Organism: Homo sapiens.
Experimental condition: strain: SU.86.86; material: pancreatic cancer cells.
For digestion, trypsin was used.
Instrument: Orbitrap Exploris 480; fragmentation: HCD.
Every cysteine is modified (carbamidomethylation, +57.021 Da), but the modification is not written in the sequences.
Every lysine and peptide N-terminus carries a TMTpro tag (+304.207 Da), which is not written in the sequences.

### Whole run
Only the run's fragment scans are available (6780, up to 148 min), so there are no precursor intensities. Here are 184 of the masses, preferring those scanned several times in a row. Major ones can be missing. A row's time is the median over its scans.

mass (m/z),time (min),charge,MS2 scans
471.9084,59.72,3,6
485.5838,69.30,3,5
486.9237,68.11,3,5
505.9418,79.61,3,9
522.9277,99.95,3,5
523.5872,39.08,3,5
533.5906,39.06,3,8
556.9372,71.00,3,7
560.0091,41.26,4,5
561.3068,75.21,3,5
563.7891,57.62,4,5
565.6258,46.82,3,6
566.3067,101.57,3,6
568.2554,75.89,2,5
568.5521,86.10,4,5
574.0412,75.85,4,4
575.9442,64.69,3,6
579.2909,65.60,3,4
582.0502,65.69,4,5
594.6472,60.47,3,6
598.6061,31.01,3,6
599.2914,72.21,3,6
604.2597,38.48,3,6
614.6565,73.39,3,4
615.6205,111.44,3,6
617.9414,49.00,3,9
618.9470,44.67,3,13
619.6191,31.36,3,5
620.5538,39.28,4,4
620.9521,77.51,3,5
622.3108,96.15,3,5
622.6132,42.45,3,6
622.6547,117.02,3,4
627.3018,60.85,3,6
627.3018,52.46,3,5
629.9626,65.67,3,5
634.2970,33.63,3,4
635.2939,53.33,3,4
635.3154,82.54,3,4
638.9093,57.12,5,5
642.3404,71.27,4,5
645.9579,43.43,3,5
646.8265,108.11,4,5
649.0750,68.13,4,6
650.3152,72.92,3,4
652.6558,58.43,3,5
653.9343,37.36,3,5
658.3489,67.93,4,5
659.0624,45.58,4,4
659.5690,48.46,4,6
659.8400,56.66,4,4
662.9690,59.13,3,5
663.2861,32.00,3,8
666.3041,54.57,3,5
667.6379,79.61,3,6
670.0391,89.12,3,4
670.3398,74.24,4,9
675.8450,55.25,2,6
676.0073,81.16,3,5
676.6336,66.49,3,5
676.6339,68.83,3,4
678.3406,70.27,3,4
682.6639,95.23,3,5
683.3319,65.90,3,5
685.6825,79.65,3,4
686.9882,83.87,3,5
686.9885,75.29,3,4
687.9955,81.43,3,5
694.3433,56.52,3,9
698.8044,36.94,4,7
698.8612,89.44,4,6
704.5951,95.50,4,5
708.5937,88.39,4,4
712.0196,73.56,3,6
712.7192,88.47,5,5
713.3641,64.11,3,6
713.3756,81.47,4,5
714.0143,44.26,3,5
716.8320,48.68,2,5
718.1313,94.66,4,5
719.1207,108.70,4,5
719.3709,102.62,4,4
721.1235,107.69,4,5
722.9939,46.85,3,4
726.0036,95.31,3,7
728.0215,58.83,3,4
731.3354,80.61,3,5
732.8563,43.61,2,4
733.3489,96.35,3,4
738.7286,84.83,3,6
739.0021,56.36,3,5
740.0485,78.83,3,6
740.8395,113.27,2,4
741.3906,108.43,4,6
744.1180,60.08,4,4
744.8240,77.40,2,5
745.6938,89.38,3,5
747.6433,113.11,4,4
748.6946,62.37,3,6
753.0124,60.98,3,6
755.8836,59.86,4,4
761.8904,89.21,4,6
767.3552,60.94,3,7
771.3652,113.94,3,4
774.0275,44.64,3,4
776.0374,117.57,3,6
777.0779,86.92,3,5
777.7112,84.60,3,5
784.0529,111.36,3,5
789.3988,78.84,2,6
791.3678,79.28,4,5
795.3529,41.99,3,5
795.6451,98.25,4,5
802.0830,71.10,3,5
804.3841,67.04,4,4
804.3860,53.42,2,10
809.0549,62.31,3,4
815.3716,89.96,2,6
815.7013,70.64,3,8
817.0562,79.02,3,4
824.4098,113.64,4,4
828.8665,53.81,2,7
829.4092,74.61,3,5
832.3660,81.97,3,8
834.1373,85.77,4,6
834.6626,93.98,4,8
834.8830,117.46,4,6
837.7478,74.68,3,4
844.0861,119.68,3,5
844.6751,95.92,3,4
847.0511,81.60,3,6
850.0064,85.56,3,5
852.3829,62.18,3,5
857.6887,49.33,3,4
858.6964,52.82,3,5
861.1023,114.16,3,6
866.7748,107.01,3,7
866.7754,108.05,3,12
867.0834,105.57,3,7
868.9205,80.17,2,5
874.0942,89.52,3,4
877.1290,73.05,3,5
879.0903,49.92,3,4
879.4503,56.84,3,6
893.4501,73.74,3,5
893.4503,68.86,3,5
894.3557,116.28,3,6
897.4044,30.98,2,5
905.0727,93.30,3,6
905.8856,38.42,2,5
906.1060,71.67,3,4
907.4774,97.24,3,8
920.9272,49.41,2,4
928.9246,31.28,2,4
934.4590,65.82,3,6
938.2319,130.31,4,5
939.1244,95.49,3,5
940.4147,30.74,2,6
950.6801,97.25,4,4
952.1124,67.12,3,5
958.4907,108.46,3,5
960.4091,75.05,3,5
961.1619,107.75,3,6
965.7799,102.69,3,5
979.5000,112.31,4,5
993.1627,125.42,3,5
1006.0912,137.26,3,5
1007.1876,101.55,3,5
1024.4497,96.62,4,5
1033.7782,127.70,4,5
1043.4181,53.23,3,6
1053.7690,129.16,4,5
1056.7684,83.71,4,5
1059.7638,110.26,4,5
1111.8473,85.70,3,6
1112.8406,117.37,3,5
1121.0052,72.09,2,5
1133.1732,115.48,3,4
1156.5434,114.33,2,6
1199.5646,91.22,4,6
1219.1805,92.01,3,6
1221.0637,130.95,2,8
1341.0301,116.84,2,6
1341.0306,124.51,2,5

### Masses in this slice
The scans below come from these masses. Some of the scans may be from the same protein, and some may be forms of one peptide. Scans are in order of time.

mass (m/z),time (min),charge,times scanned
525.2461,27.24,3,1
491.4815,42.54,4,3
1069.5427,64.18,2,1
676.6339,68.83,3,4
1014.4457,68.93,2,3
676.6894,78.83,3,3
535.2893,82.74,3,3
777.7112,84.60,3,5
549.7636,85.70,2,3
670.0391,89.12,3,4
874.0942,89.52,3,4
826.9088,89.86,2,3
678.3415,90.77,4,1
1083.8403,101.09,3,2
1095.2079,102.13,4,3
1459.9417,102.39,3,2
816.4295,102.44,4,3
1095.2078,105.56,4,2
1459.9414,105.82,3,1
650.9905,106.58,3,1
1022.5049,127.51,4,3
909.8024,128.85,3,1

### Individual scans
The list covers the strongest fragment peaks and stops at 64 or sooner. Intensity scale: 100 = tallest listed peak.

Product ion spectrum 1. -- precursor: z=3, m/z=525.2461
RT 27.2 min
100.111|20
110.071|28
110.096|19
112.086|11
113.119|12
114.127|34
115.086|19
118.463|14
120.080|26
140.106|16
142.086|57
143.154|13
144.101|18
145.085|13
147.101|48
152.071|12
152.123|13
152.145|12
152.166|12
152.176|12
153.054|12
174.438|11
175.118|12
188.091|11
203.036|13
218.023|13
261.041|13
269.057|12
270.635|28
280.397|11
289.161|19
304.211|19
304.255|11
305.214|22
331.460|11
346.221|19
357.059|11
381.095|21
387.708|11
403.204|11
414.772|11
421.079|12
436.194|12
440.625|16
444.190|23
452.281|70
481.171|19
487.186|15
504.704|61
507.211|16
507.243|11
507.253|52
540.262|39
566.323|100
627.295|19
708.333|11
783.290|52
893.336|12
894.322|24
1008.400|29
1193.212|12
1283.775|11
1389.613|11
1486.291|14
Marked peaks: [(175.118, "y1"), (289.161, "y2"), (145.085, "y2^2"), (403.204, "y3"), (540.262, "y4"), (270.635, "y4^2"), (783.290, "y5"), (1008.400, "y7"), (504.704, "y7^2"), (452.281, "b1"), (566.323, "b2"), (894.322, "y6-NH3"), (110.071, "imm. H"), (112.086, "imm. R-NH3"), (120.080, "imm. F"), (305.214, "intact tag")]
Best hit: FNPQY(+79.97)HNNR 99%

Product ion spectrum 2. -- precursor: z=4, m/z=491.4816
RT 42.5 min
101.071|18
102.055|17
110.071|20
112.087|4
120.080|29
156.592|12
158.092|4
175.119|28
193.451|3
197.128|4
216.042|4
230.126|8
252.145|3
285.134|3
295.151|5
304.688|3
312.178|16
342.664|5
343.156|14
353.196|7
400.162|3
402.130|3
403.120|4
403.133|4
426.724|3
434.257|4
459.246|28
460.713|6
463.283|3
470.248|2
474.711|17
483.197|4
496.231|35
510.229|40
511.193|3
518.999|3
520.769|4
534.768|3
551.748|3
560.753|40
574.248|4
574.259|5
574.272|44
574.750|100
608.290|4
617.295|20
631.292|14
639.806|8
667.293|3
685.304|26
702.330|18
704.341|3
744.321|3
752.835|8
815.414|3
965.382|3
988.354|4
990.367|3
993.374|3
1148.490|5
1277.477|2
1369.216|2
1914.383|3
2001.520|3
Marked peaks: [(175.119, "y1"), (312.178, "y2"), (156.592, "y2^2"), (459.246, "y3"), (230.126, "y3^2"), (574.272, "y4"), (702.330, "y5"), (815.414, "y6"), (434.257, "b1"), (353.196, "b3^2"), (474.711, "b4^2"), (510.229, "b5^2"), (1148.490, "b6"), (574.750, "b6^2"), (631.292, "b7^2"), (752.835, "b9^2"), (158.092, "y1-NH3"), (295.151, "y2-NH3"), (685.304, "y5-NH3"), (342.664, "y5-H2O^2"), (343.156, "y5-NH3^2"), (744.321, "b9-NH3^2"), (285.134, "internal FH"), (400.162, "internal DFH"), (101.071, "imm. Q"), (102.055, "imm. E"), (110.071, "imm. H"), (112.087, "imm. R-NH3"), (120.080, "imm. F"), (216.042, "imm. Y(ph)")]
Best hit: ERDY(+79.97)AEIQDFHR 99%

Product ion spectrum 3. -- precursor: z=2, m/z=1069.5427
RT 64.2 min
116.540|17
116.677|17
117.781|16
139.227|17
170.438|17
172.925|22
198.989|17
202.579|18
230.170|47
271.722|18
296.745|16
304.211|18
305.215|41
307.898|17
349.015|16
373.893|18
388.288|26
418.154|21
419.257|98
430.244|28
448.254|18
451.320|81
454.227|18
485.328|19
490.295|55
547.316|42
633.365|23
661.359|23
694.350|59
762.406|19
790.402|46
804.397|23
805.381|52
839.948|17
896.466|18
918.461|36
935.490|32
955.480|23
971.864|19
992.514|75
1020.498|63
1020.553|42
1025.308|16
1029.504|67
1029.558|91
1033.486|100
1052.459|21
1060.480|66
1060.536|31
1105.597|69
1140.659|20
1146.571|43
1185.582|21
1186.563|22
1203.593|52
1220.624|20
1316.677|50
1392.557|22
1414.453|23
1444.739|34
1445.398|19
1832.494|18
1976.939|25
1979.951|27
Marked peaks: [(451.320, "y1"), (694.350, "y2"), (935.490, "y4"), (992.514, "y5"), (1105.597, "y6"), (1220.624, "y7"), (419.257, "b1"), (490.295, "b2"), (547.316, "b3"), (661.359, "b4"), (790.402, "b5"), (918.461, "b6"), (1033.486, "b7"), (1146.571, "b8"), (1203.593, "b9"), (1316.677, "b10"), (1444.739, "b11"), (804.397, "y3-H2O"), (805.381, "y3-NH3"), (1185.582, "b9-H2O"), (1186.563, "b9-NH3"), (633.365, "a4"), (762.406, "a5"), (1020.553, "p-H3PO4^2"), (1060.536, "p-H2O^2"), (305.215, "intact tag")]
Best hit: NAGNEQDLGIQY(+79.97)K 99%

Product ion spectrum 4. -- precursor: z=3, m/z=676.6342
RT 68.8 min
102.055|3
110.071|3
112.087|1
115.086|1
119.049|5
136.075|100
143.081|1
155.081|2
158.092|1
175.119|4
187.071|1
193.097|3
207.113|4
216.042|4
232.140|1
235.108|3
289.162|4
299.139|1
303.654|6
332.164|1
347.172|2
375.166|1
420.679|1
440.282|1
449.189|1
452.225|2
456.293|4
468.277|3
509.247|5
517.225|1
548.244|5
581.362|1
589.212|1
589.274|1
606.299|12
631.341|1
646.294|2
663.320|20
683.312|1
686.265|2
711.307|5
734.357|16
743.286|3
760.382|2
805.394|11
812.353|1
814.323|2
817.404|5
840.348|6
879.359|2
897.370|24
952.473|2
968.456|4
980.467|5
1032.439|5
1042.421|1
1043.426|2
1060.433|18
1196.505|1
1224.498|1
Marked peaks: [(175.119, "y1"), (232.140, "y2"), (289.162, "y3"), (452.225, "y4"), (509.247, "y5"), (606.299, "y6"), (303.654, "y6^2"), (663.320, "y7"), (332.164, "y7^2"), (734.357, "y8"), (805.394, "y9"), (968.456, "y10"), (548.244, "b1"), (711.307, "b2"), (840.348, "b3"), (897.370, "b4"), (1060.433, "b5"), (158.092, "y1-NH3"), (589.274, "y6-NH3"), (646.294, "y7-NH3"), (879.359, "b4-H2O"), (1042.421, "b5-H2O"), (683.312, "a2"), (812.353, "a3"), (1032.439, "a5"), (115.086, "internal AA-CO"), (143.081, "internal AA"), (155.081, "internal GP"), (187.071, "internal EG"), (207.113, "internal YA-CO"), (235.108, "internal YA"), (375.166, "internal GPGY"), (102.055, "imm. E"), (112.087, "imm. R-NH3"), (136.075, "imm. Y"), (216.042, "imm. Y(ph)"), (1043.426, "b5-H2O+i")]
Best hit: Y(+79.97)YEGYYAAGPGYGGR 65%; else YY(+79.97)EGYYAAGPGYGGR 35%

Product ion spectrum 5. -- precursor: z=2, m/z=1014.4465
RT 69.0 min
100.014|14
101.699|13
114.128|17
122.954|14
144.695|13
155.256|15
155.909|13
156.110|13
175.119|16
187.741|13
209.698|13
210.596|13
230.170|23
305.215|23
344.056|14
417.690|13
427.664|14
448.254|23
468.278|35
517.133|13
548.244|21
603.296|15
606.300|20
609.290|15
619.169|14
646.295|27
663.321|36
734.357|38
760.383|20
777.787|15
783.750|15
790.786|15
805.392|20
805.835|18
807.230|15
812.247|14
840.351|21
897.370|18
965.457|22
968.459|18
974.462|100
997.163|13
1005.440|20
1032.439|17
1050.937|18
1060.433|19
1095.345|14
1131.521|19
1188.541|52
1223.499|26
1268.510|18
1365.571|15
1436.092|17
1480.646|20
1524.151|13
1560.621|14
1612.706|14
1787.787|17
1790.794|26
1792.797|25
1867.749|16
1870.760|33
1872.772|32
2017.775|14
Marked peaks: [(175.119, "y1"), (606.300, "y6"), (663.321, "y7"), (734.357, "y8"), (805.392, "y9"), (968.459, "y10"), (1131.521, "y11"), (1188.541, "y12"), (1480.646, "y14"), (548.244, "b1"), (840.351, "b3"), (897.370, "b4"), (1060.433, "b5"), (1223.499, "b6"), (1365.571, "b8"), (646.295, "y7-NH3"), (1032.439, "a5"), (965.457, "p-H3PO4^2"), (1005.440, "p-H2O^2"), (305.215, "intact tag")]
Best hit: Y(+79.97)YEGYYAAGPGYGGR 85%; else YY(+79.97)EGYYAAGPGYGGR 15%

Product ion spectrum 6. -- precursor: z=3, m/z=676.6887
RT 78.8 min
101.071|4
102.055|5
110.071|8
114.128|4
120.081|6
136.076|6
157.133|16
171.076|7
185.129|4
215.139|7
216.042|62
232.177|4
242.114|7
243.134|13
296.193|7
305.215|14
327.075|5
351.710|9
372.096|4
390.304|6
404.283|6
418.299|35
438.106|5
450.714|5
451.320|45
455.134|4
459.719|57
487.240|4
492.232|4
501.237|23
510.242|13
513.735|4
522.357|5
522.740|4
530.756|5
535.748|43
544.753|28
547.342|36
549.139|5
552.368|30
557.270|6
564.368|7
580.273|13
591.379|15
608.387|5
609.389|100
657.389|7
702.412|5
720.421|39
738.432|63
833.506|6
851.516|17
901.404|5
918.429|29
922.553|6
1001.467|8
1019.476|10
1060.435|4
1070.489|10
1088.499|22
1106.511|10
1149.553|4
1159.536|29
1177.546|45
Marked peaks: [(451.320, "y1"), (552.368, "y2"), (609.389, "y3"), (738.432, "y4"), (851.516, "y5"), (922.553, "y6"), (418.299, "b1"), (547.342, "b2"), (918.429, "b4"), (1019.476, "b5"), (1106.511, "b6"), (1177.546, "b7"), (591.379, "y3-H2O"), (296.193, "y3-H2O^2"), (720.421, "y4-H2O"), (833.506, "y5-H2O"), (657.389, "b3-H2O"), (901.404, "b4-NH3"), (1001.467, "b5-H2O"), (1088.499, "b6-H2O"), (1159.536, "b7-H2O"), (390.304, "a1"), (1149.553, "a7"), (157.133, "internal AI-CO"), (185.129, "internal AI"), (215.139, "internal IE-CO"), (243.134, "internal IE"), (372.096, "internal QY(+79.97)"), (101.071, "imm. Q"), (102.055, "imm. E"), (136.076, "imm. Y"), (216.042, "imm. Y(ph)"), (305.215, "intact tag")]
Best hit: LEQY(+79.97)TSAIEGTK 99%

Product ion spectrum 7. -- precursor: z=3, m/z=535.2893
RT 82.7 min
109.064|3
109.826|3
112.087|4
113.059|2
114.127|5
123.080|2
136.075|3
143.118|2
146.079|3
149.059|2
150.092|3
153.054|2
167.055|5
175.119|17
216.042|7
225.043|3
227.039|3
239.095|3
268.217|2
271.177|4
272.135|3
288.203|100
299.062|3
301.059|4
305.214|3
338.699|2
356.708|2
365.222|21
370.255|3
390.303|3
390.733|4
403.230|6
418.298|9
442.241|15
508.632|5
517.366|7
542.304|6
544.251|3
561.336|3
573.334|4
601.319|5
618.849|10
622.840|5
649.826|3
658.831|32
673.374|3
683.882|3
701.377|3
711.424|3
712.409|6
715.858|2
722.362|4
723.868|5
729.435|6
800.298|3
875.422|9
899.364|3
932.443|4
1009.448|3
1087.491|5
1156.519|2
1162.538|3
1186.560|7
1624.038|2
Marked peaks: [(175.119, "y1"), (288.203, "y2"), (403.230, "y3"), (729.435, "y6"), (365.222, "y6^2"), (1087.491, "y8"), (544.251, "y8^2"), (1186.560, "y9"), (418.298, "b1"), (517.366, "b2"), (875.422, "b4"), (932.443, "b5"), (601.319, "b7^2"), (658.831, "b8^2"), (271.177, "y2-NH3"), (542.304, "y4-NH3"), (711.424, "y6-H2O"), (712.409, "y6-NH3"), (356.708, "y6-NH3^2"), (649.826, "b8-H2O^2"), (390.303, "a1"), (272.135, "internal RD"), (442.241, "internal DGIR"), (112.087, "imm. R-NH3"), (136.075, "imm. Y"), (216.042, "imm. Y(ph)"), (305.214, "intact tag")]
Best hit: LVY(+79.97)DGIRDIR 99%

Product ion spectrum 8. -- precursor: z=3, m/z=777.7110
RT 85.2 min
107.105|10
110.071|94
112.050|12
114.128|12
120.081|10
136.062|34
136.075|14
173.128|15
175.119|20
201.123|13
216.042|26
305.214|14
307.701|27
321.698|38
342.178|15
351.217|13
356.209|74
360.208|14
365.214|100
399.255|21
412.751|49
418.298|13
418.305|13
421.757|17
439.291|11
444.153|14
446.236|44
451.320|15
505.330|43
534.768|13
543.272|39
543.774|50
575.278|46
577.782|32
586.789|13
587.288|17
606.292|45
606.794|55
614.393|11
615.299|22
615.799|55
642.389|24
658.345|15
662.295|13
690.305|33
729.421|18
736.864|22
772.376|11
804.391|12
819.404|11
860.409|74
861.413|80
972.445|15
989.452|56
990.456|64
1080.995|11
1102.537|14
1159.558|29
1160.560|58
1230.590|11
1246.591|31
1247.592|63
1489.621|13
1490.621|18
Marked peaks: [(175.119, "y1"), (446.236, "y4"), (575.278, "y5"), (690.305, "y6"), (860.409, "y8"), (989.452, "y9"), (1102.537, "y10"), (1159.558, "y11"), (1246.591, "y12"), (1489.621, "y13"), (418.298, "b1"), (505.330, "b2"), (642.389, "b3"), (321.698, "b3^2"), (729.421, "b4"), (365.214, "b4^2"), (421.757, "b5^2"), (543.272, "b6^2"), (586.789, "b7^2"), (615.299, "b8^2"), (342.178, "y3-NH3"), (356.209, "b4-H2O^2"), (412.751, "b5-H2O^2"), (577.782, "b7-H2O^2"), (606.292, "b8-H2O^2"), (614.393, "a3"), (173.128, "internal SL-CO"), (201.123, "internal SL"), (444.153, "internal SLY(+79.97)"), (110.071, "imm. H"), (136.075, "imm. Y"), (216.042, "imm. Y(ph)"), (305.214, "intact tag"), (543.774, "b6^2+i"), (587.288, "b7^2+i"), (606.794, "b8-H2O^2+i"), (861.413, "y8+i"), (990.456, "y9+i"), (1490.621, "y13+i")]
Best hit: ISHSLY(+79.97)SGIEGLDESPSR 99%

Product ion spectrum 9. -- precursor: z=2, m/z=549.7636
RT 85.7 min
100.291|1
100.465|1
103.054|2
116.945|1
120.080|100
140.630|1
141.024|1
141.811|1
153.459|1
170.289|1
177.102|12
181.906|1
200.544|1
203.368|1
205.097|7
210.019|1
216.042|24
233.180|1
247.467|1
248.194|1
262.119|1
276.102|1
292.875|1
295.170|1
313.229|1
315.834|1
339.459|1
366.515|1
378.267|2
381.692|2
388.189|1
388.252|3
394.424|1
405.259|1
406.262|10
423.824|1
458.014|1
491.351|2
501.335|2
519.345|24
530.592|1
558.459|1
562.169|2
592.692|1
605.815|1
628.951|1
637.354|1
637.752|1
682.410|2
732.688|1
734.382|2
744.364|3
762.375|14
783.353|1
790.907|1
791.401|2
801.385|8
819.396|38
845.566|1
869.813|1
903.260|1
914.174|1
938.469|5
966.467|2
Marked peaks: [(406.262, "b1"), (519.345, "b2"), (762.375, "b3"), (819.396, "b4"), (966.467, "b5"), (262.119, "y3-H2O"), (501.335, "b2-H2O"), (744.364, "b3-H2O"), (801.385, "b4-H2O"), (378.267, "a1"), (491.351, "a2"), (734.382, "a3"), (791.401, "a4"), (938.469, "a5"), (177.102, "internal GF-CO"), (205.097, "internal GF"), (120.080, "imm. F"), (216.042, "imm. Y(ph)")]
Best hit: TLY(+79.97)GFGG 99%

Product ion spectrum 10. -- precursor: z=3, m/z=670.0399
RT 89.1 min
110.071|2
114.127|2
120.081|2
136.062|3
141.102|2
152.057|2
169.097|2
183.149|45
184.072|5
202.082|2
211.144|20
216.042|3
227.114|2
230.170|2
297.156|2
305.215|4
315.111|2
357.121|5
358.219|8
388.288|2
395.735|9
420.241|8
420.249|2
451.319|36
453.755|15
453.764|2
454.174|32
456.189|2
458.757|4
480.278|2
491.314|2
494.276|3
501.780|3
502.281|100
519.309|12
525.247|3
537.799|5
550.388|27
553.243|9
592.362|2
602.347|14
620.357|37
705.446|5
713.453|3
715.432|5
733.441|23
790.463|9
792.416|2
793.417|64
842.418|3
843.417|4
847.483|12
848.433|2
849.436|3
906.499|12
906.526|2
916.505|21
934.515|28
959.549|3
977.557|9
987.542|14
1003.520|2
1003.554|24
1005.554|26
Marked peaks: [(451.319, "y1"), (550.388, "y2"), (793.417, "y3"), (906.499, "y4"), (453.755, "y4^2"), (1003.554, "y5"), (502.281, "y5^2"), (537.799, "y6^2"), (420.241, "b1"), (519.309, "b2"), (620.357, "b3"), (733.441, "b4"), (790.463, "b5"), (847.483, "b6"), (934.515, "b7"), (1005.554, "b8"), (602.347, "b3-H2O"), (715.432, "b4-H2O"), (916.505, "b7-H2O"), (987.542, "b8-H2O"), (491.314, "a2"), (592.362, "a3"), (705.446, "a4"), (906.526, "a7"), (977.557, "a8"), (141.102, "internal AP-CO"), (169.097, "internal AP"), (183.149, "internal PI-CO"), (184.072, "internal GGS-H2O"), (202.082, "internal GGS"), (211.144, "internal PI"), (357.121, "internal IY(+79.97)"), (454.174, "internal PIY(+79.97)"), (456.189, "internal IY(+79.97)V"), (553.243, "internal PIY(+79.97)V"), (216.042, "imm. Y(ph)"), (305.215, "intact tag")]
Best hit: DVTIGGSAPIY(+79.97)VK 99%

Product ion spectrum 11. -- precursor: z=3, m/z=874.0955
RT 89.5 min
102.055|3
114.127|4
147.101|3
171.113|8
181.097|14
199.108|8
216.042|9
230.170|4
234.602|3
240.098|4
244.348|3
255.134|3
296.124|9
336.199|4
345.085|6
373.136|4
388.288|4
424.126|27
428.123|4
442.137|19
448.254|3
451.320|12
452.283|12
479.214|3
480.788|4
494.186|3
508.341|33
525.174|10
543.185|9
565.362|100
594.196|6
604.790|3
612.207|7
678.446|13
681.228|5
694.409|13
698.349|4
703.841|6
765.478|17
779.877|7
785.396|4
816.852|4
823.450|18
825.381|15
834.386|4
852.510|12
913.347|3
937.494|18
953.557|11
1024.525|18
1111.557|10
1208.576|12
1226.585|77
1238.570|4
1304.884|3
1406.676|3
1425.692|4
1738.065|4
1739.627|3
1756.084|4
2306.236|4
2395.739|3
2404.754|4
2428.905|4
Marked peaks: [(451.320, "y1"), (508.341, "y2"), (678.446, "y4"), (765.478, "y5"), (852.510, "y6"), (953.557, "y7"), (452.283, "b1"), (565.362, "b2"), (694.409, "b3"), (823.450, "b4"), (937.494, "b5"), (1024.525, "b6"), (1111.557, "b7"), (1226.585, "b8"), (1208.576, "b8-H2O"), (1406.676, "b10-H3PO4"), (171.113, "internal LG"), (345.085, "internal T(+79.97)Y"), (373.136, "internal EEN"), (424.126, "internal PT(+79.97)Y-H2O"), (442.137, "internal PT(+79.97)Y"), (543.185, "internal PT(+79.97)YT"), (102.055, "imm. E")]
Best hit: FLEENSSDPT(+79.97)YTSSLGGK 70%; else FLEENSSDPTY(+79.97)TSSLGGK 25%

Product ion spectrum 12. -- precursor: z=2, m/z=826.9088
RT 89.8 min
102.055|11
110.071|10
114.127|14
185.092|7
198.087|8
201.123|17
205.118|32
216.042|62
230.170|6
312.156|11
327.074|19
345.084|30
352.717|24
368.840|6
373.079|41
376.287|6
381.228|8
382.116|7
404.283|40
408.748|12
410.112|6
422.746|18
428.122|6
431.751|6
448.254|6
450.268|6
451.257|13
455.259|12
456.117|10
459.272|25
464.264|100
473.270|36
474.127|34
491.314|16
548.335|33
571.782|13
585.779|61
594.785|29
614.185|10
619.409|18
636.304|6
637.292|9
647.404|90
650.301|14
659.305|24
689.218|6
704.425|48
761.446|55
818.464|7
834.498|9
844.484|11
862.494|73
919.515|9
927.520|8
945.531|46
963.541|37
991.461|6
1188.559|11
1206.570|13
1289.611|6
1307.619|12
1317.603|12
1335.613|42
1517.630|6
Marked peaks: [(205.118, "y2"), (404.283, "b1"), (491.314, "b2"), (548.335, "b3"), (647.404, "b4"), (704.425, "b5"), (761.446, "b6"), (862.494, "b7"), (963.541, "b8"), (1206.570, "b9"), (1335.613, "b10"), (844.484, "b7-H2O"), (945.531, "b8-H2O"), (1188.559, "b9-H2O"), (1317.603, "b10-H2O"), (376.287, "a1"), (619.409, "a4"), (834.498, "a7"), (1307.619, "a10"), (201.123, "internal IS"), (327.074, "internal TY(+79.97)-H2O"), (345.084, "internal TY(+79.97)"), (373.079, "internal Y(+79.97)E"), (456.117, "internal TY(+79.97)E-H2O"), (474.127, "internal TY(+79.97)E"), (102.055, "imm. E"), (216.042, "imm. Y(ph)")]
Best hit: VSGVGGTTY(+79.97)EISV 99%

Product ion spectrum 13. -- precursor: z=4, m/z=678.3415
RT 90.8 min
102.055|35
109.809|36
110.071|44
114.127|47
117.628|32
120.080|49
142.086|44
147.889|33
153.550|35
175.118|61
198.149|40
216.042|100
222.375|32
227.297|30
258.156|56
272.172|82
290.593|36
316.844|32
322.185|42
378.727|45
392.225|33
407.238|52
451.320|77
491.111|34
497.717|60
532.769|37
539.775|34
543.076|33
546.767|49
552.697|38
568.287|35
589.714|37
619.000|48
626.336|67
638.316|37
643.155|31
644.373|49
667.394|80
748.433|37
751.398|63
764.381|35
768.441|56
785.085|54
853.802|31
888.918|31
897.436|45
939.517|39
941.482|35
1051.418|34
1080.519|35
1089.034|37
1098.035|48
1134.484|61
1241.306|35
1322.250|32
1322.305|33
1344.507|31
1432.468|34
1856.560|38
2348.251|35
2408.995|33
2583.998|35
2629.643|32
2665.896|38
Marked peaks: [(175.118, "y1"), (272.172, "y2"), (258.156, "y4^2"), (322.185, "y6^2"), (378.727, "y7^2"), (407.238, "y8^2"), (644.373, "b11^2"), (626.336, "y6-NH3"), (897.436, "y18-H3PO4^2"), (1098.035, "y22-H3PO4^2"), (216.042, "imm. Y(ph)")]
Best hit: LSSARPGGLGSSS(+79.97)LY(+79.97)GLGASRPR 20%; else LSSARPGGLGSS(+79.97)SLY(+79.97)GLGASRPR 20%; else LS(+79.97)SARPGGLGSSSLY(+79.97)GLGASRPR 20%; else LSS(+79.97)ARPGGLGSSSLY(+79.97)GLGASRPR 10%

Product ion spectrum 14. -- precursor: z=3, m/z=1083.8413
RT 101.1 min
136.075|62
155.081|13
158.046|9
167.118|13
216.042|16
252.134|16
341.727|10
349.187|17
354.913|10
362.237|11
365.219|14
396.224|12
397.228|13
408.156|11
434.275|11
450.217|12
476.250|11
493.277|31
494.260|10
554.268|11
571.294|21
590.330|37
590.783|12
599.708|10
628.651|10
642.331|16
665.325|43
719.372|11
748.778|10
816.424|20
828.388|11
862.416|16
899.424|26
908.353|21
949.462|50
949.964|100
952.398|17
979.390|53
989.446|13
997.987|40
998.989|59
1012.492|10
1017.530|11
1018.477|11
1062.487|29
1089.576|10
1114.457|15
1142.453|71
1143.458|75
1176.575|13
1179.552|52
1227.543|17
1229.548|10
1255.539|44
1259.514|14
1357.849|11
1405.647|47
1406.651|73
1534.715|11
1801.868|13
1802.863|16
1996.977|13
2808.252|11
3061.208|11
Marked peaks: [(571.294, "y5"), (642.331, "y6"), (862.416, "y8"), (1179.552, "y11"), (1405.647, "y13"), (949.462, "y18^2"), (997.987, "y19^2"), (362.237, "b1"), (665.325, "b4"), (908.353, "b5"), (979.390, "b6"), (1142.453, "b7"), (1255.539, "b8"), (554.268, "y5-NH3"), (1114.457, "a7"), (1227.543, "a8"), (252.134, "internal PPG"), (349.187, "internal PPPG"), (365.219, "internal PPGL"), (396.224, "internal PGLQ"), (493.277, "internal PPGLQ"), (590.330, "internal PPPGLQ"), (136.075, "imm. Y"), (216.042, "imm. Y(ph)"), (949.964, "y18^2+i"), (1143.458, "b7+i"), (1406.651, "y13+i")]
Best hit: GGMDY(+79.97)AYIPPPGLQPEPGYGYAPNQGR 70%; else GGMDYAY(+79.97)IPPPGLQPEPGYGYAPNQGR 20%

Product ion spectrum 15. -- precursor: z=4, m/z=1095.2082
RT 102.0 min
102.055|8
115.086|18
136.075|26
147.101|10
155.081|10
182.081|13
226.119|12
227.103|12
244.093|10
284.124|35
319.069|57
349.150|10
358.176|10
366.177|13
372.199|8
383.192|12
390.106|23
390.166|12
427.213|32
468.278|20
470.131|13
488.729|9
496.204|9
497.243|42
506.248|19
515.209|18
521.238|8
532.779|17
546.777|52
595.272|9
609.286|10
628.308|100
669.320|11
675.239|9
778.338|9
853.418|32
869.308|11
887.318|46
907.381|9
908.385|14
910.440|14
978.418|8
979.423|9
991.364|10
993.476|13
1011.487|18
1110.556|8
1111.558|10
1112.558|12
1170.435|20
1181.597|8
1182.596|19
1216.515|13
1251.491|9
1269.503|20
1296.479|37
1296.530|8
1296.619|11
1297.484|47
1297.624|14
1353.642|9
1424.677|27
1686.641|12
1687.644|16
Marked peaks: [(319.069, "y2"), (390.106, "y3"), (1296.479, "y10"), (468.278, "b1"), (628.308, "b2"), (853.418, "b4"), (910.440, "b5"), (1011.487, "b6"), (1110.556, "b7"), (1181.597, "b8"), (1296.619, "b9"), (1353.642, "b10"), (1424.677, "b11"), (993.476, "b6-H2O"), (226.119, "internal GAP"), (244.093, "internal ADG"), (284.124, "internal PGE"), (358.176, "internal YPP"), (383.192, "internal PGEV"), (390.166, "internal PEY"), (496.204, "internal PDPGE"), (515.209, "internal PSGTGD"), (521.238, "internal YPPY"), (595.272, "internal PDPGEV"), (609.286, "internal PGEVPE"), (778.338, "internal PPYYQE"), (102.055, "imm. E"), (136.075, "imm. Y"), (1111.558, "b7+i"), (1112.558, "b7+2i"), (1297.484, "y10+i"), (1297.624, "b9+i")]
Best hit: YCPQGTVADGAPSGTGDCPDPGEVPEYPPYYQEEAGY(+79.97) 85%

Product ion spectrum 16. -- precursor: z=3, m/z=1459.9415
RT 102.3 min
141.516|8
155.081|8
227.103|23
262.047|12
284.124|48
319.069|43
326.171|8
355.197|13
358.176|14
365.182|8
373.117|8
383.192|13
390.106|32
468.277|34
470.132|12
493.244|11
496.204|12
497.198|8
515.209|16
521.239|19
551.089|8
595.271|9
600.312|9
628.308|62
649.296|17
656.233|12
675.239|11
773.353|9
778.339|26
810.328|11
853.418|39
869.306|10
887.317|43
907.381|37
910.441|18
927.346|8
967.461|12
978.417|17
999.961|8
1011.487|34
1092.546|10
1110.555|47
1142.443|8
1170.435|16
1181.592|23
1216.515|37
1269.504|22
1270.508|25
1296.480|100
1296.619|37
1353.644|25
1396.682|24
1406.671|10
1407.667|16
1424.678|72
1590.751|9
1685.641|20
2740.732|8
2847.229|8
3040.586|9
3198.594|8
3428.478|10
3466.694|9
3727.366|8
Same neutral mass as scan 15, in a different charge state and at about the same time. The peaks in common include that scan's b7, b8, b9, b10, b11, y2, y3 and y10.
Marked peaks: [(262.047, "y1"), (319.069, "y2"), (390.106, "y3"), (1296.480, "y10"), (1685.641, "y13"), (468.277, "b1"), (628.308, "b2"), (853.418, "b4"), (910.441, "b5"), (1011.487, "b6"), (1110.555, "b7"), (1181.592, "b8"), (1296.619, "b9"), (1353.644, "b10"), (1424.678, "b11"), (1092.546, "b7-H2O"), (1406.671, "b11-H2O"), (1590.751, "b13-H2O"), (600.312, "a2"), (1396.682, "a11"), (155.081, "internal PG"), (227.103, "internal PE"), (284.124, "internal PGE"), (326.171, "internal EVP"), (358.176, "internal YPP"), (373.117, "internal DCP"), (383.192, "internal PGEV"), (496.204, "internal PDPGE"), (515.209, "internal PSGTGD"), (521.239, "internal YPPY"), (595.271, "internal PDPGEV"), (649.296, "internal PPYYQ"), (778.339, "internal PPYYQE"), (810.328, "internal PYYQEE"), (1407.667, "b11-H2O+i")]
Best hit: YCPQGTVADGAPSGTGDCPDPGEVPEYPPYYQEEAGY(+79.97) 90%

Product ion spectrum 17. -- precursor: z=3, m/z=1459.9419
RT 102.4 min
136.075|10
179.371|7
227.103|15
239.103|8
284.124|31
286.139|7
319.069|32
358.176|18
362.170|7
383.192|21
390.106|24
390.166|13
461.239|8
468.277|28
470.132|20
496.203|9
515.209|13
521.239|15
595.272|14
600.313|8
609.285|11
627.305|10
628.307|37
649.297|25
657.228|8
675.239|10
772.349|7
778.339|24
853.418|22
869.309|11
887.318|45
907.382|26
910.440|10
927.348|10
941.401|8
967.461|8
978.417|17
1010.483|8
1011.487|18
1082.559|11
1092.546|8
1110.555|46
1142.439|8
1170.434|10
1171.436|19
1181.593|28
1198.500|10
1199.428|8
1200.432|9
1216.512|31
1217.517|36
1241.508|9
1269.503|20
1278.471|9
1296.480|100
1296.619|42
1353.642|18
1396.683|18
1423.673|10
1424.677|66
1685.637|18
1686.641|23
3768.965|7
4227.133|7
The same neutral mass as scan 15, at another charge and at about the same time. The peaks in common include that scan's b7, b8, b9, b10, b11, y2, y3 and y10.
Marked peaks: [(319.069, "y2"), (390.106, "y3"), (1199.428, "y9"), (1296.480, "y10"), (1685.637, "y13"), (468.277, "b1"), (628.307, "b2"), (853.418, "b4"), (910.440, "b5"), (1011.487, "b6"), (1110.555, "b7"), (1181.593, "b8"), (1296.619, "b9"), (1353.642, "b10"), (1424.677, "b11"), (1278.471, "y10-H2O"), (1092.546, "b7-H2O"), (600.313, "a2"), (1082.559, "a7"), (1396.683, "a11"), (227.103, "internal PE"), (284.124, "internal PGE"), (286.139, "internal VAD"), (358.176, "internal YPP"), (383.192, "internal PGEV"), (390.166, "internal PEY"), (496.203, "internal PDPGE"), (515.209, "internal PSGTGD"), (521.239, "internal YPPY"), (595.272, "internal PDPGEV"), (609.285, "internal PGEVPE"), (649.297, "internal PPYYQ"), (778.339, "internal PPYYQE"), (136.075, "imm. Y"), (1200.432, "y9+i"), (1686.641, "y13+i")]
Best hit: YCPQGTVADGAPSGTGDCPDPGEVPEYPPYYQEEAGY(+79.97) 85%

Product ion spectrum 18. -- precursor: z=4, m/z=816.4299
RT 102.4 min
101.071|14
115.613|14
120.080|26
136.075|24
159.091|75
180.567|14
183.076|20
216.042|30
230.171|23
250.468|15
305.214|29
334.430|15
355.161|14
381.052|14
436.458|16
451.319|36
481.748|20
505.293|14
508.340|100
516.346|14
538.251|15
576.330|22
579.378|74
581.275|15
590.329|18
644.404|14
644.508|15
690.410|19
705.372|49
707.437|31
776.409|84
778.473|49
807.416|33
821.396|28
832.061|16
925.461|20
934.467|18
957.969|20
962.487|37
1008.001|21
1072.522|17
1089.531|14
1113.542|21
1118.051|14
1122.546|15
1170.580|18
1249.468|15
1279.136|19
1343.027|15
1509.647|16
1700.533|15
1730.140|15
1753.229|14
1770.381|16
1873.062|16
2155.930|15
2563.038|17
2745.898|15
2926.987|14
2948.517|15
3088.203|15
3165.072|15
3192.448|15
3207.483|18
Marked peaks: [(451.319, "y1"), (508.340, "y2"), (579.378, "y3"), (707.437, "y4"), (778.473, "y5"), (505.293, "b2"), (576.330, "b3"), (705.372, "b4"), (776.409, "b5"), (962.487, "b6"), (1122.546, "b13^2"), (690.410, "y4-NH3"), (925.461, "b10-NH3^2"), (1113.542, "b13-H2O^2"), (1170.580, "b14-NH3^2"), (101.071, "imm. Q"), (120.080, "imm. F"), (136.075, "imm. Y"), (159.091, "imm. W"), (216.042, "imm. Y(ph)"), (305.214, "intact tag")]
Best hit: AEAEAWY(+79.97)QTKFETLQAQAGK 75%; else AEAEAWYQT(+79.97)KFETLQAQAGK 10%; else AEAEAWYQTKFET(+79.97)LQAQAGK 10%

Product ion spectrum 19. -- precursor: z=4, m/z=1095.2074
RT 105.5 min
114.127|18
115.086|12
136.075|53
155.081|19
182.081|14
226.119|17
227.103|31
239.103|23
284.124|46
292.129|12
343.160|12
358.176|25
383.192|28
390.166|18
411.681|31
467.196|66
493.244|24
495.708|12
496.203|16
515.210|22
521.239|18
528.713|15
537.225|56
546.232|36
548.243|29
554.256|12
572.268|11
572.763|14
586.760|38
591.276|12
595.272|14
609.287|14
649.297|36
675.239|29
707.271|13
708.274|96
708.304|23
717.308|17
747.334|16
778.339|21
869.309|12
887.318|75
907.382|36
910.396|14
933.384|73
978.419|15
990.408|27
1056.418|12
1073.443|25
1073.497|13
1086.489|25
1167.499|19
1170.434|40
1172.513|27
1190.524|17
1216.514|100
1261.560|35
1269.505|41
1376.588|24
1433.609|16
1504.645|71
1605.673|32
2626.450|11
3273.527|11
Marked peaks: [(182.081, "y1"), (239.103, "y2"), (1216.514, "y10"), (1605.673, "y13"), (548.243, "b1"), (708.274, "b2"), (933.384, "b4"), (990.408, "b5"), (1190.524, "b7"), (1261.560, "b8"), (1376.588, "b9"), (1433.609, "b10"), (1504.645, "b11"), (292.129, "y3-H2O"), (1073.443, "b6-H2O"), (1172.513, "b7-H2O"), (226.119, "internal GAP"), (284.124, "internal PGE"), (343.160, "internal VADG"), (358.176, "internal YPP"), (383.192, "internal PGEV"), (390.166, "internal PEY"), (496.203, "internal PDPGE"), (515.210, "internal PSGTGD"), (521.239, "internal YPPY"), (595.272, "internal PDPGEV"), (609.287, "internal PGEVPE"), (649.297, "internal PPYYQ"), (747.334, "internal PEYPPY"), (778.339, "internal PPYYQE"), (136.075, "imm. Y")]
Best hit: Y(+79.97)CPQGTVADGAPSGTGDCPDPGEVPEYPPYYQEEAGY 90%

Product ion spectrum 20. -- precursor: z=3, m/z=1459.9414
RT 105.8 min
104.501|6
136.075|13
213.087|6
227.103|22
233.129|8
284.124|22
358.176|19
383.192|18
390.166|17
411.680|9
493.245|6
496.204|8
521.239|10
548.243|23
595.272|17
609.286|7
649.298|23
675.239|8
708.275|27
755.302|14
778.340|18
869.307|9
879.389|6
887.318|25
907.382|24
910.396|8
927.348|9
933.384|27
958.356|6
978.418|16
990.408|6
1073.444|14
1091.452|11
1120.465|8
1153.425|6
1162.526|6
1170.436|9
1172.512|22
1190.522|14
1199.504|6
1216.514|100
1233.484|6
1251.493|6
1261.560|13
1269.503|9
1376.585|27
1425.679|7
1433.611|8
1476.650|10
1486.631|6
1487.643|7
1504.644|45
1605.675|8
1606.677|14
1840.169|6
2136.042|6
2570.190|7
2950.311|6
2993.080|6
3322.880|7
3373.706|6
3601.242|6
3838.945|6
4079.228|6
Same neutral mass as scan 19, at another charge and at about the same time. Shared peaks include scan 19's b5, b7, b8, b9, b10, b11, y10 and y13.
Marked peaks: [(1216.514, "y10"), (1605.675, "y13"), (548.243, "b1"), (708.275, "b2"), (933.384, "b4"), (990.408, "b5"), (1091.452, "b6"), (1190.522, "b7"), (1261.560, "b8"), (1376.585, "b9"), (1433.611, "b10"), (1504.644, "b11"), (1073.444, "b6-H2O"), (1172.512, "b7-H2O"), (1486.631, "b11-H2O"), (1162.526, "a7"), (1476.650, "a11"), (213.087, "internal PD"), (227.103, "internal PE"), (284.124, "internal PGE"), (358.176, "internal YPP"), (383.192, "internal PGEV"), (390.166, "internal PEY"), (496.204, "internal PDPGE"), (521.239, "internal YPPY"), (595.272, "internal PDPGEV"), (609.286, "internal PGEVPE"), (649.298, "internal PPYYQ"), (778.340, "internal PPYYQE"), (136.075, "imm. Y"), (1487.643, "b11-H2O+i"), (1606.677, "y13+i")]
Best hit: Y(+79.97)CPQGTVADGAPSGTGDCPDPGEVPEYPPYYQEEAGY 90%

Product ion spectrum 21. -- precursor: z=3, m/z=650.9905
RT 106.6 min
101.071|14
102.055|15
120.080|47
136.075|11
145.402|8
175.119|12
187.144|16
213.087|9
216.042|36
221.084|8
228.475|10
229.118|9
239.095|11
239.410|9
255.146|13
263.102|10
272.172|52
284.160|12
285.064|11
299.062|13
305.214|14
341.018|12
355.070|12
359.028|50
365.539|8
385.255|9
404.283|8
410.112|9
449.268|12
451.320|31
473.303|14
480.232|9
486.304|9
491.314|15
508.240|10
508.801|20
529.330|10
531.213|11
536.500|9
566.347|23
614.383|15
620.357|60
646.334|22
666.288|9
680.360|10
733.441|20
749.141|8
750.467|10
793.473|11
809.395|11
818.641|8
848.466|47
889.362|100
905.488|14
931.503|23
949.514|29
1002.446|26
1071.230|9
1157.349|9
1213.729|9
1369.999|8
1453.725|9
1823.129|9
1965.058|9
Marked peaks: [(175.119, "y1"), (272.172, "y2"), (385.255, "y3"), (486.304, "y4"), (646.334, "y5"), (889.362, "y6"), (1002.446, "y7"), (404.283, "b1"), (491.314, "b2"), (620.357, "b3"), (733.441, "b4"), (848.466, "b5"), (949.514, "b6"), (255.146, "y2-NH3"), (473.303, "b2-H2O"), (931.503, "b6-H2O"), (229.118, "internal LD"), (102.055, "imm. E"), (136.075, "imm. Y"), (216.042, "imm. Y(ph)"), (305.214, "intact tag")]
Best hit: VSELDTIY(+79.97)CTLPR 99%

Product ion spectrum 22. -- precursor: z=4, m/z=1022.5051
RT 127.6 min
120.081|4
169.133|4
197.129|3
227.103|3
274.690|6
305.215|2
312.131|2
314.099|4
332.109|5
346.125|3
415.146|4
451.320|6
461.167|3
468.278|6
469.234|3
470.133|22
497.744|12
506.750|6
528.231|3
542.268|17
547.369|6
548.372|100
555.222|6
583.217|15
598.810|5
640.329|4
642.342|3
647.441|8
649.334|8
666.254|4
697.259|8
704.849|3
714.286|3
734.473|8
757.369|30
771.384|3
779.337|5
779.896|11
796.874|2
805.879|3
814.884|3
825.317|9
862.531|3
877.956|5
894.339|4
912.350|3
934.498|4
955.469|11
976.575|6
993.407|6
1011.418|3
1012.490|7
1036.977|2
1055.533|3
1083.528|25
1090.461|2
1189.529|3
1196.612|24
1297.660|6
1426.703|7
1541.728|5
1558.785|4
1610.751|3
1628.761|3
Marked peaks: [(451.320, "y1"), (548.372, "y2"), (274.690, "y2^2"), (647.441, "y3"), (734.473, "y4"), (862.531, "y5"), (976.575, "y6"), (1558.785, "y10"), (779.896, "y10^2"), (877.956, "y12^2"), (934.498, "y13^2"), (468.278, "b1"), (642.342, "b3"), (757.369, "b4"), (955.469, "b6"), (1012.490, "b7"), (1083.528, "b8"), (1196.612, "b9"), (1297.660, "b10"), (1426.703, "b11"), (1541.728, "b12"), (1628.761, "b13"), (771.384, "y10-NH3^2"), (1610.751, "b13-H2O"), (1055.533, "a8"), (169.133, "internal PV-CO"), (197.129, "internal PV"), (227.103, "internal PE"), (314.099, "internal EDS-H2O"), (332.109, "internal EDS"), (346.125, "internal TED"), (470.133, "internal PEY(+79.97)"), (583.217, "internal PEY(+79.97)I"), (666.254, "internal PVPEY(+79.97)"), (697.259, "internal PEY(+79.97)IN"), (779.337, "internal PVPEY(+79.97)I"), (825.317, "internal PEY(+79.97)INQ"), (120.081, "imm. F"), (305.215, "intact tag")]
Best hit: YSSDPTGALTEDSIDDTFLPVPEY(+79.97)INQSVPK 99%

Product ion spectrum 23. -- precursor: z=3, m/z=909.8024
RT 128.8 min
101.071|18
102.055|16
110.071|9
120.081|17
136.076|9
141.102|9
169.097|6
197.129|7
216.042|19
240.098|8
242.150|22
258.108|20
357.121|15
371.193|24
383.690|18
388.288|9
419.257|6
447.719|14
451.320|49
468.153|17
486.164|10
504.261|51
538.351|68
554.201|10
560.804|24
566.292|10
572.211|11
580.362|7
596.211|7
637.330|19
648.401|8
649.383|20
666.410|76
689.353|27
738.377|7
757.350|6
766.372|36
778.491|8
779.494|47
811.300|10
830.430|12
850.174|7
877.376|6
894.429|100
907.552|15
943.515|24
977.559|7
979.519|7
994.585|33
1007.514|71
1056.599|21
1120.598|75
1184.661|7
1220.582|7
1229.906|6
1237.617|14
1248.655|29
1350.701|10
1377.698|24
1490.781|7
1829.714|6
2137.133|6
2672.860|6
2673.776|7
Marked peaks: [(451.320, "y1"), (538.351, "y2"), (666.410, "y3"), (779.494, "y4"), (907.552, "y5"), (994.585, "y6"), (1237.617, "y7"), (1350.701, "y8"), (419.257, "b1"), (566.292, "b2"), (637.330, "b3"), (766.372, "b4"), (894.429, "b5"), (1007.514, "b6"), (1120.598, "b7"), (1248.655, "b8"), (1377.698, "b9"), (1490.781, "b10"), (648.401, "y3-H2O"), (649.383, "y3-NH3"), (977.559, "y6-NH3"), (1220.582, "y7-NH3"), (830.430, "b5-CH4SO"), (943.515, "b6-CH4SO"), (1056.599, "b7-CH4SO"), (1184.661, "b8-CH4SO"), (738.377, "a4"), (979.519, "a6"), (240.098, "internal EQ-H2O"), (242.150, "internal QI"), (258.108, "internal EQ"), (357.121, "internal IY(+79.97)"), (371.193, "internal EQI"), (468.153, "internal EIY(+79.97)-H2O"), (486.164, "internal EIY(+79.97)"), (572.211, "internal IY(+79.97)SQ"), (101.071, "imm. Q"), (102.055, "imm. E"), (136.076, "imm. Y"), (216.042, "imm. Y(ph)")]
Best hit: NM(+15.99)AEQIIQEIY(+79.97)SQIQSK 99%

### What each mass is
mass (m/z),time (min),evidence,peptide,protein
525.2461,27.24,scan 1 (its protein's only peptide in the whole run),FNPQY(+79.97)HNNR,SPATS2L (rests on one peptide)
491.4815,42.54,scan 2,ERDY(+79.97)AEIQDFHR,PARD3
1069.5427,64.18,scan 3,NAGNEQDLGIQY(+79.97)K,CTNNA1
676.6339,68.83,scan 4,Y(+79.97)YEGYYAAGPGYGGR (site uncertain),LPP
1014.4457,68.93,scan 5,Y(+79.97)YEGYYAAGPGYGGR (site uncertain),LPP
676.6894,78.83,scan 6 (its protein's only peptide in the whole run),LEQY(+79.97)TSAIEGTK,CALD1 (rests on one peptide)
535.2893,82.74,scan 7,LVY(+79.97)DGIRDIR,CTNNA1
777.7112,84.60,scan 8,ISHSLY(+79.97)SGIEGLDESPSR,PARD3
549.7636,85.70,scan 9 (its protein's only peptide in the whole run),TLY(+79.97)GFGG,H4C1 (rests on one peptide)
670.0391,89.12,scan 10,DVTIGGSAPIY(+79.97)VK,PARD3
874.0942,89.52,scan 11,FLEENSSDPT(+79.97)YTSSLGGK (site uncertain),EPHB4
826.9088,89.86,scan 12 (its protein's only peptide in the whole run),VSGVGGTTY(+79.97)EISV,ZDHHC5 (or a close relative) (rests on one peptide)
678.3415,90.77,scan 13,LSSARPGGLGSSS(+79.97)LY(+79.97)GLGASRPR (only a guess),"KRT7 (or a close relative), if the peptide is right"
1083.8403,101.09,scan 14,GGMDY(+79.97)AYIPPPGLQPEPGYGYAPNQGR (site uncertain),LPP
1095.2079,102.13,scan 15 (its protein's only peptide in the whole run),YCPQGTVADGAPSGTGDCPDPGEVPEYPPYYQEEAGY(+79.97),CNN2 (rests on one peptide)
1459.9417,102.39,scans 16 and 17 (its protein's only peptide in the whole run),YCPQGTVADGAPSGTGDCPDPGEVPEYPPYYQEEAGY(+79.97),CNN2 (rests on one peptide)
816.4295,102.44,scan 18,AEAEAWY(+79.97)QTKFETLQAQAGK (site uncertain),KRT7 (or a close relative)
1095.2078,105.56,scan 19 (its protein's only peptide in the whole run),Y(+79.97)CPQGTVADGAPSGTGDCPDPGEVPEYPPYYQEEAGY,CNN2 (rests on one peptide)
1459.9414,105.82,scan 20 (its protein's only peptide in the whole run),Y(+79.97)CPQGTVADGAPSGTGDCPDPGEVPEYPPYYQEEAGY,CNN2 (rests on one peptide)
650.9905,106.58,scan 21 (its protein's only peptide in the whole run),VSELDTIY(+79.97)CTLPR,EXPH5 (rests on one peptide)
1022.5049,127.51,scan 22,YSSDPTGALTEDSIDDTFLPVPEY(+79.97)INQSVPK,EGFR
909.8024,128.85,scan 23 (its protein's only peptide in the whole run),NM(+15.99)AEQIIQEIY(+79.97)SQIQSK,TKT (rests on one peptide)

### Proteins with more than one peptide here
- Scans 2, 8 and 10: 3 peptides of Partitioning defective 3 homolog (PARD3, Q8TEW0). These scans cover residues 479-491, 714-731 and 1077-1088 of its 1356 residues.
- Scans 3 and 7: 2 peptides of Catenin alpha-1 (CTNNA1, P35221). These scans cover residues 166-178 and 617-626 of its 906 residues.
- Scans 4, 5 and 14: 2 peptides of Lipoma-preferred partner (LPP, Q93052). These scans cover residues 269-310 of its 612 residues.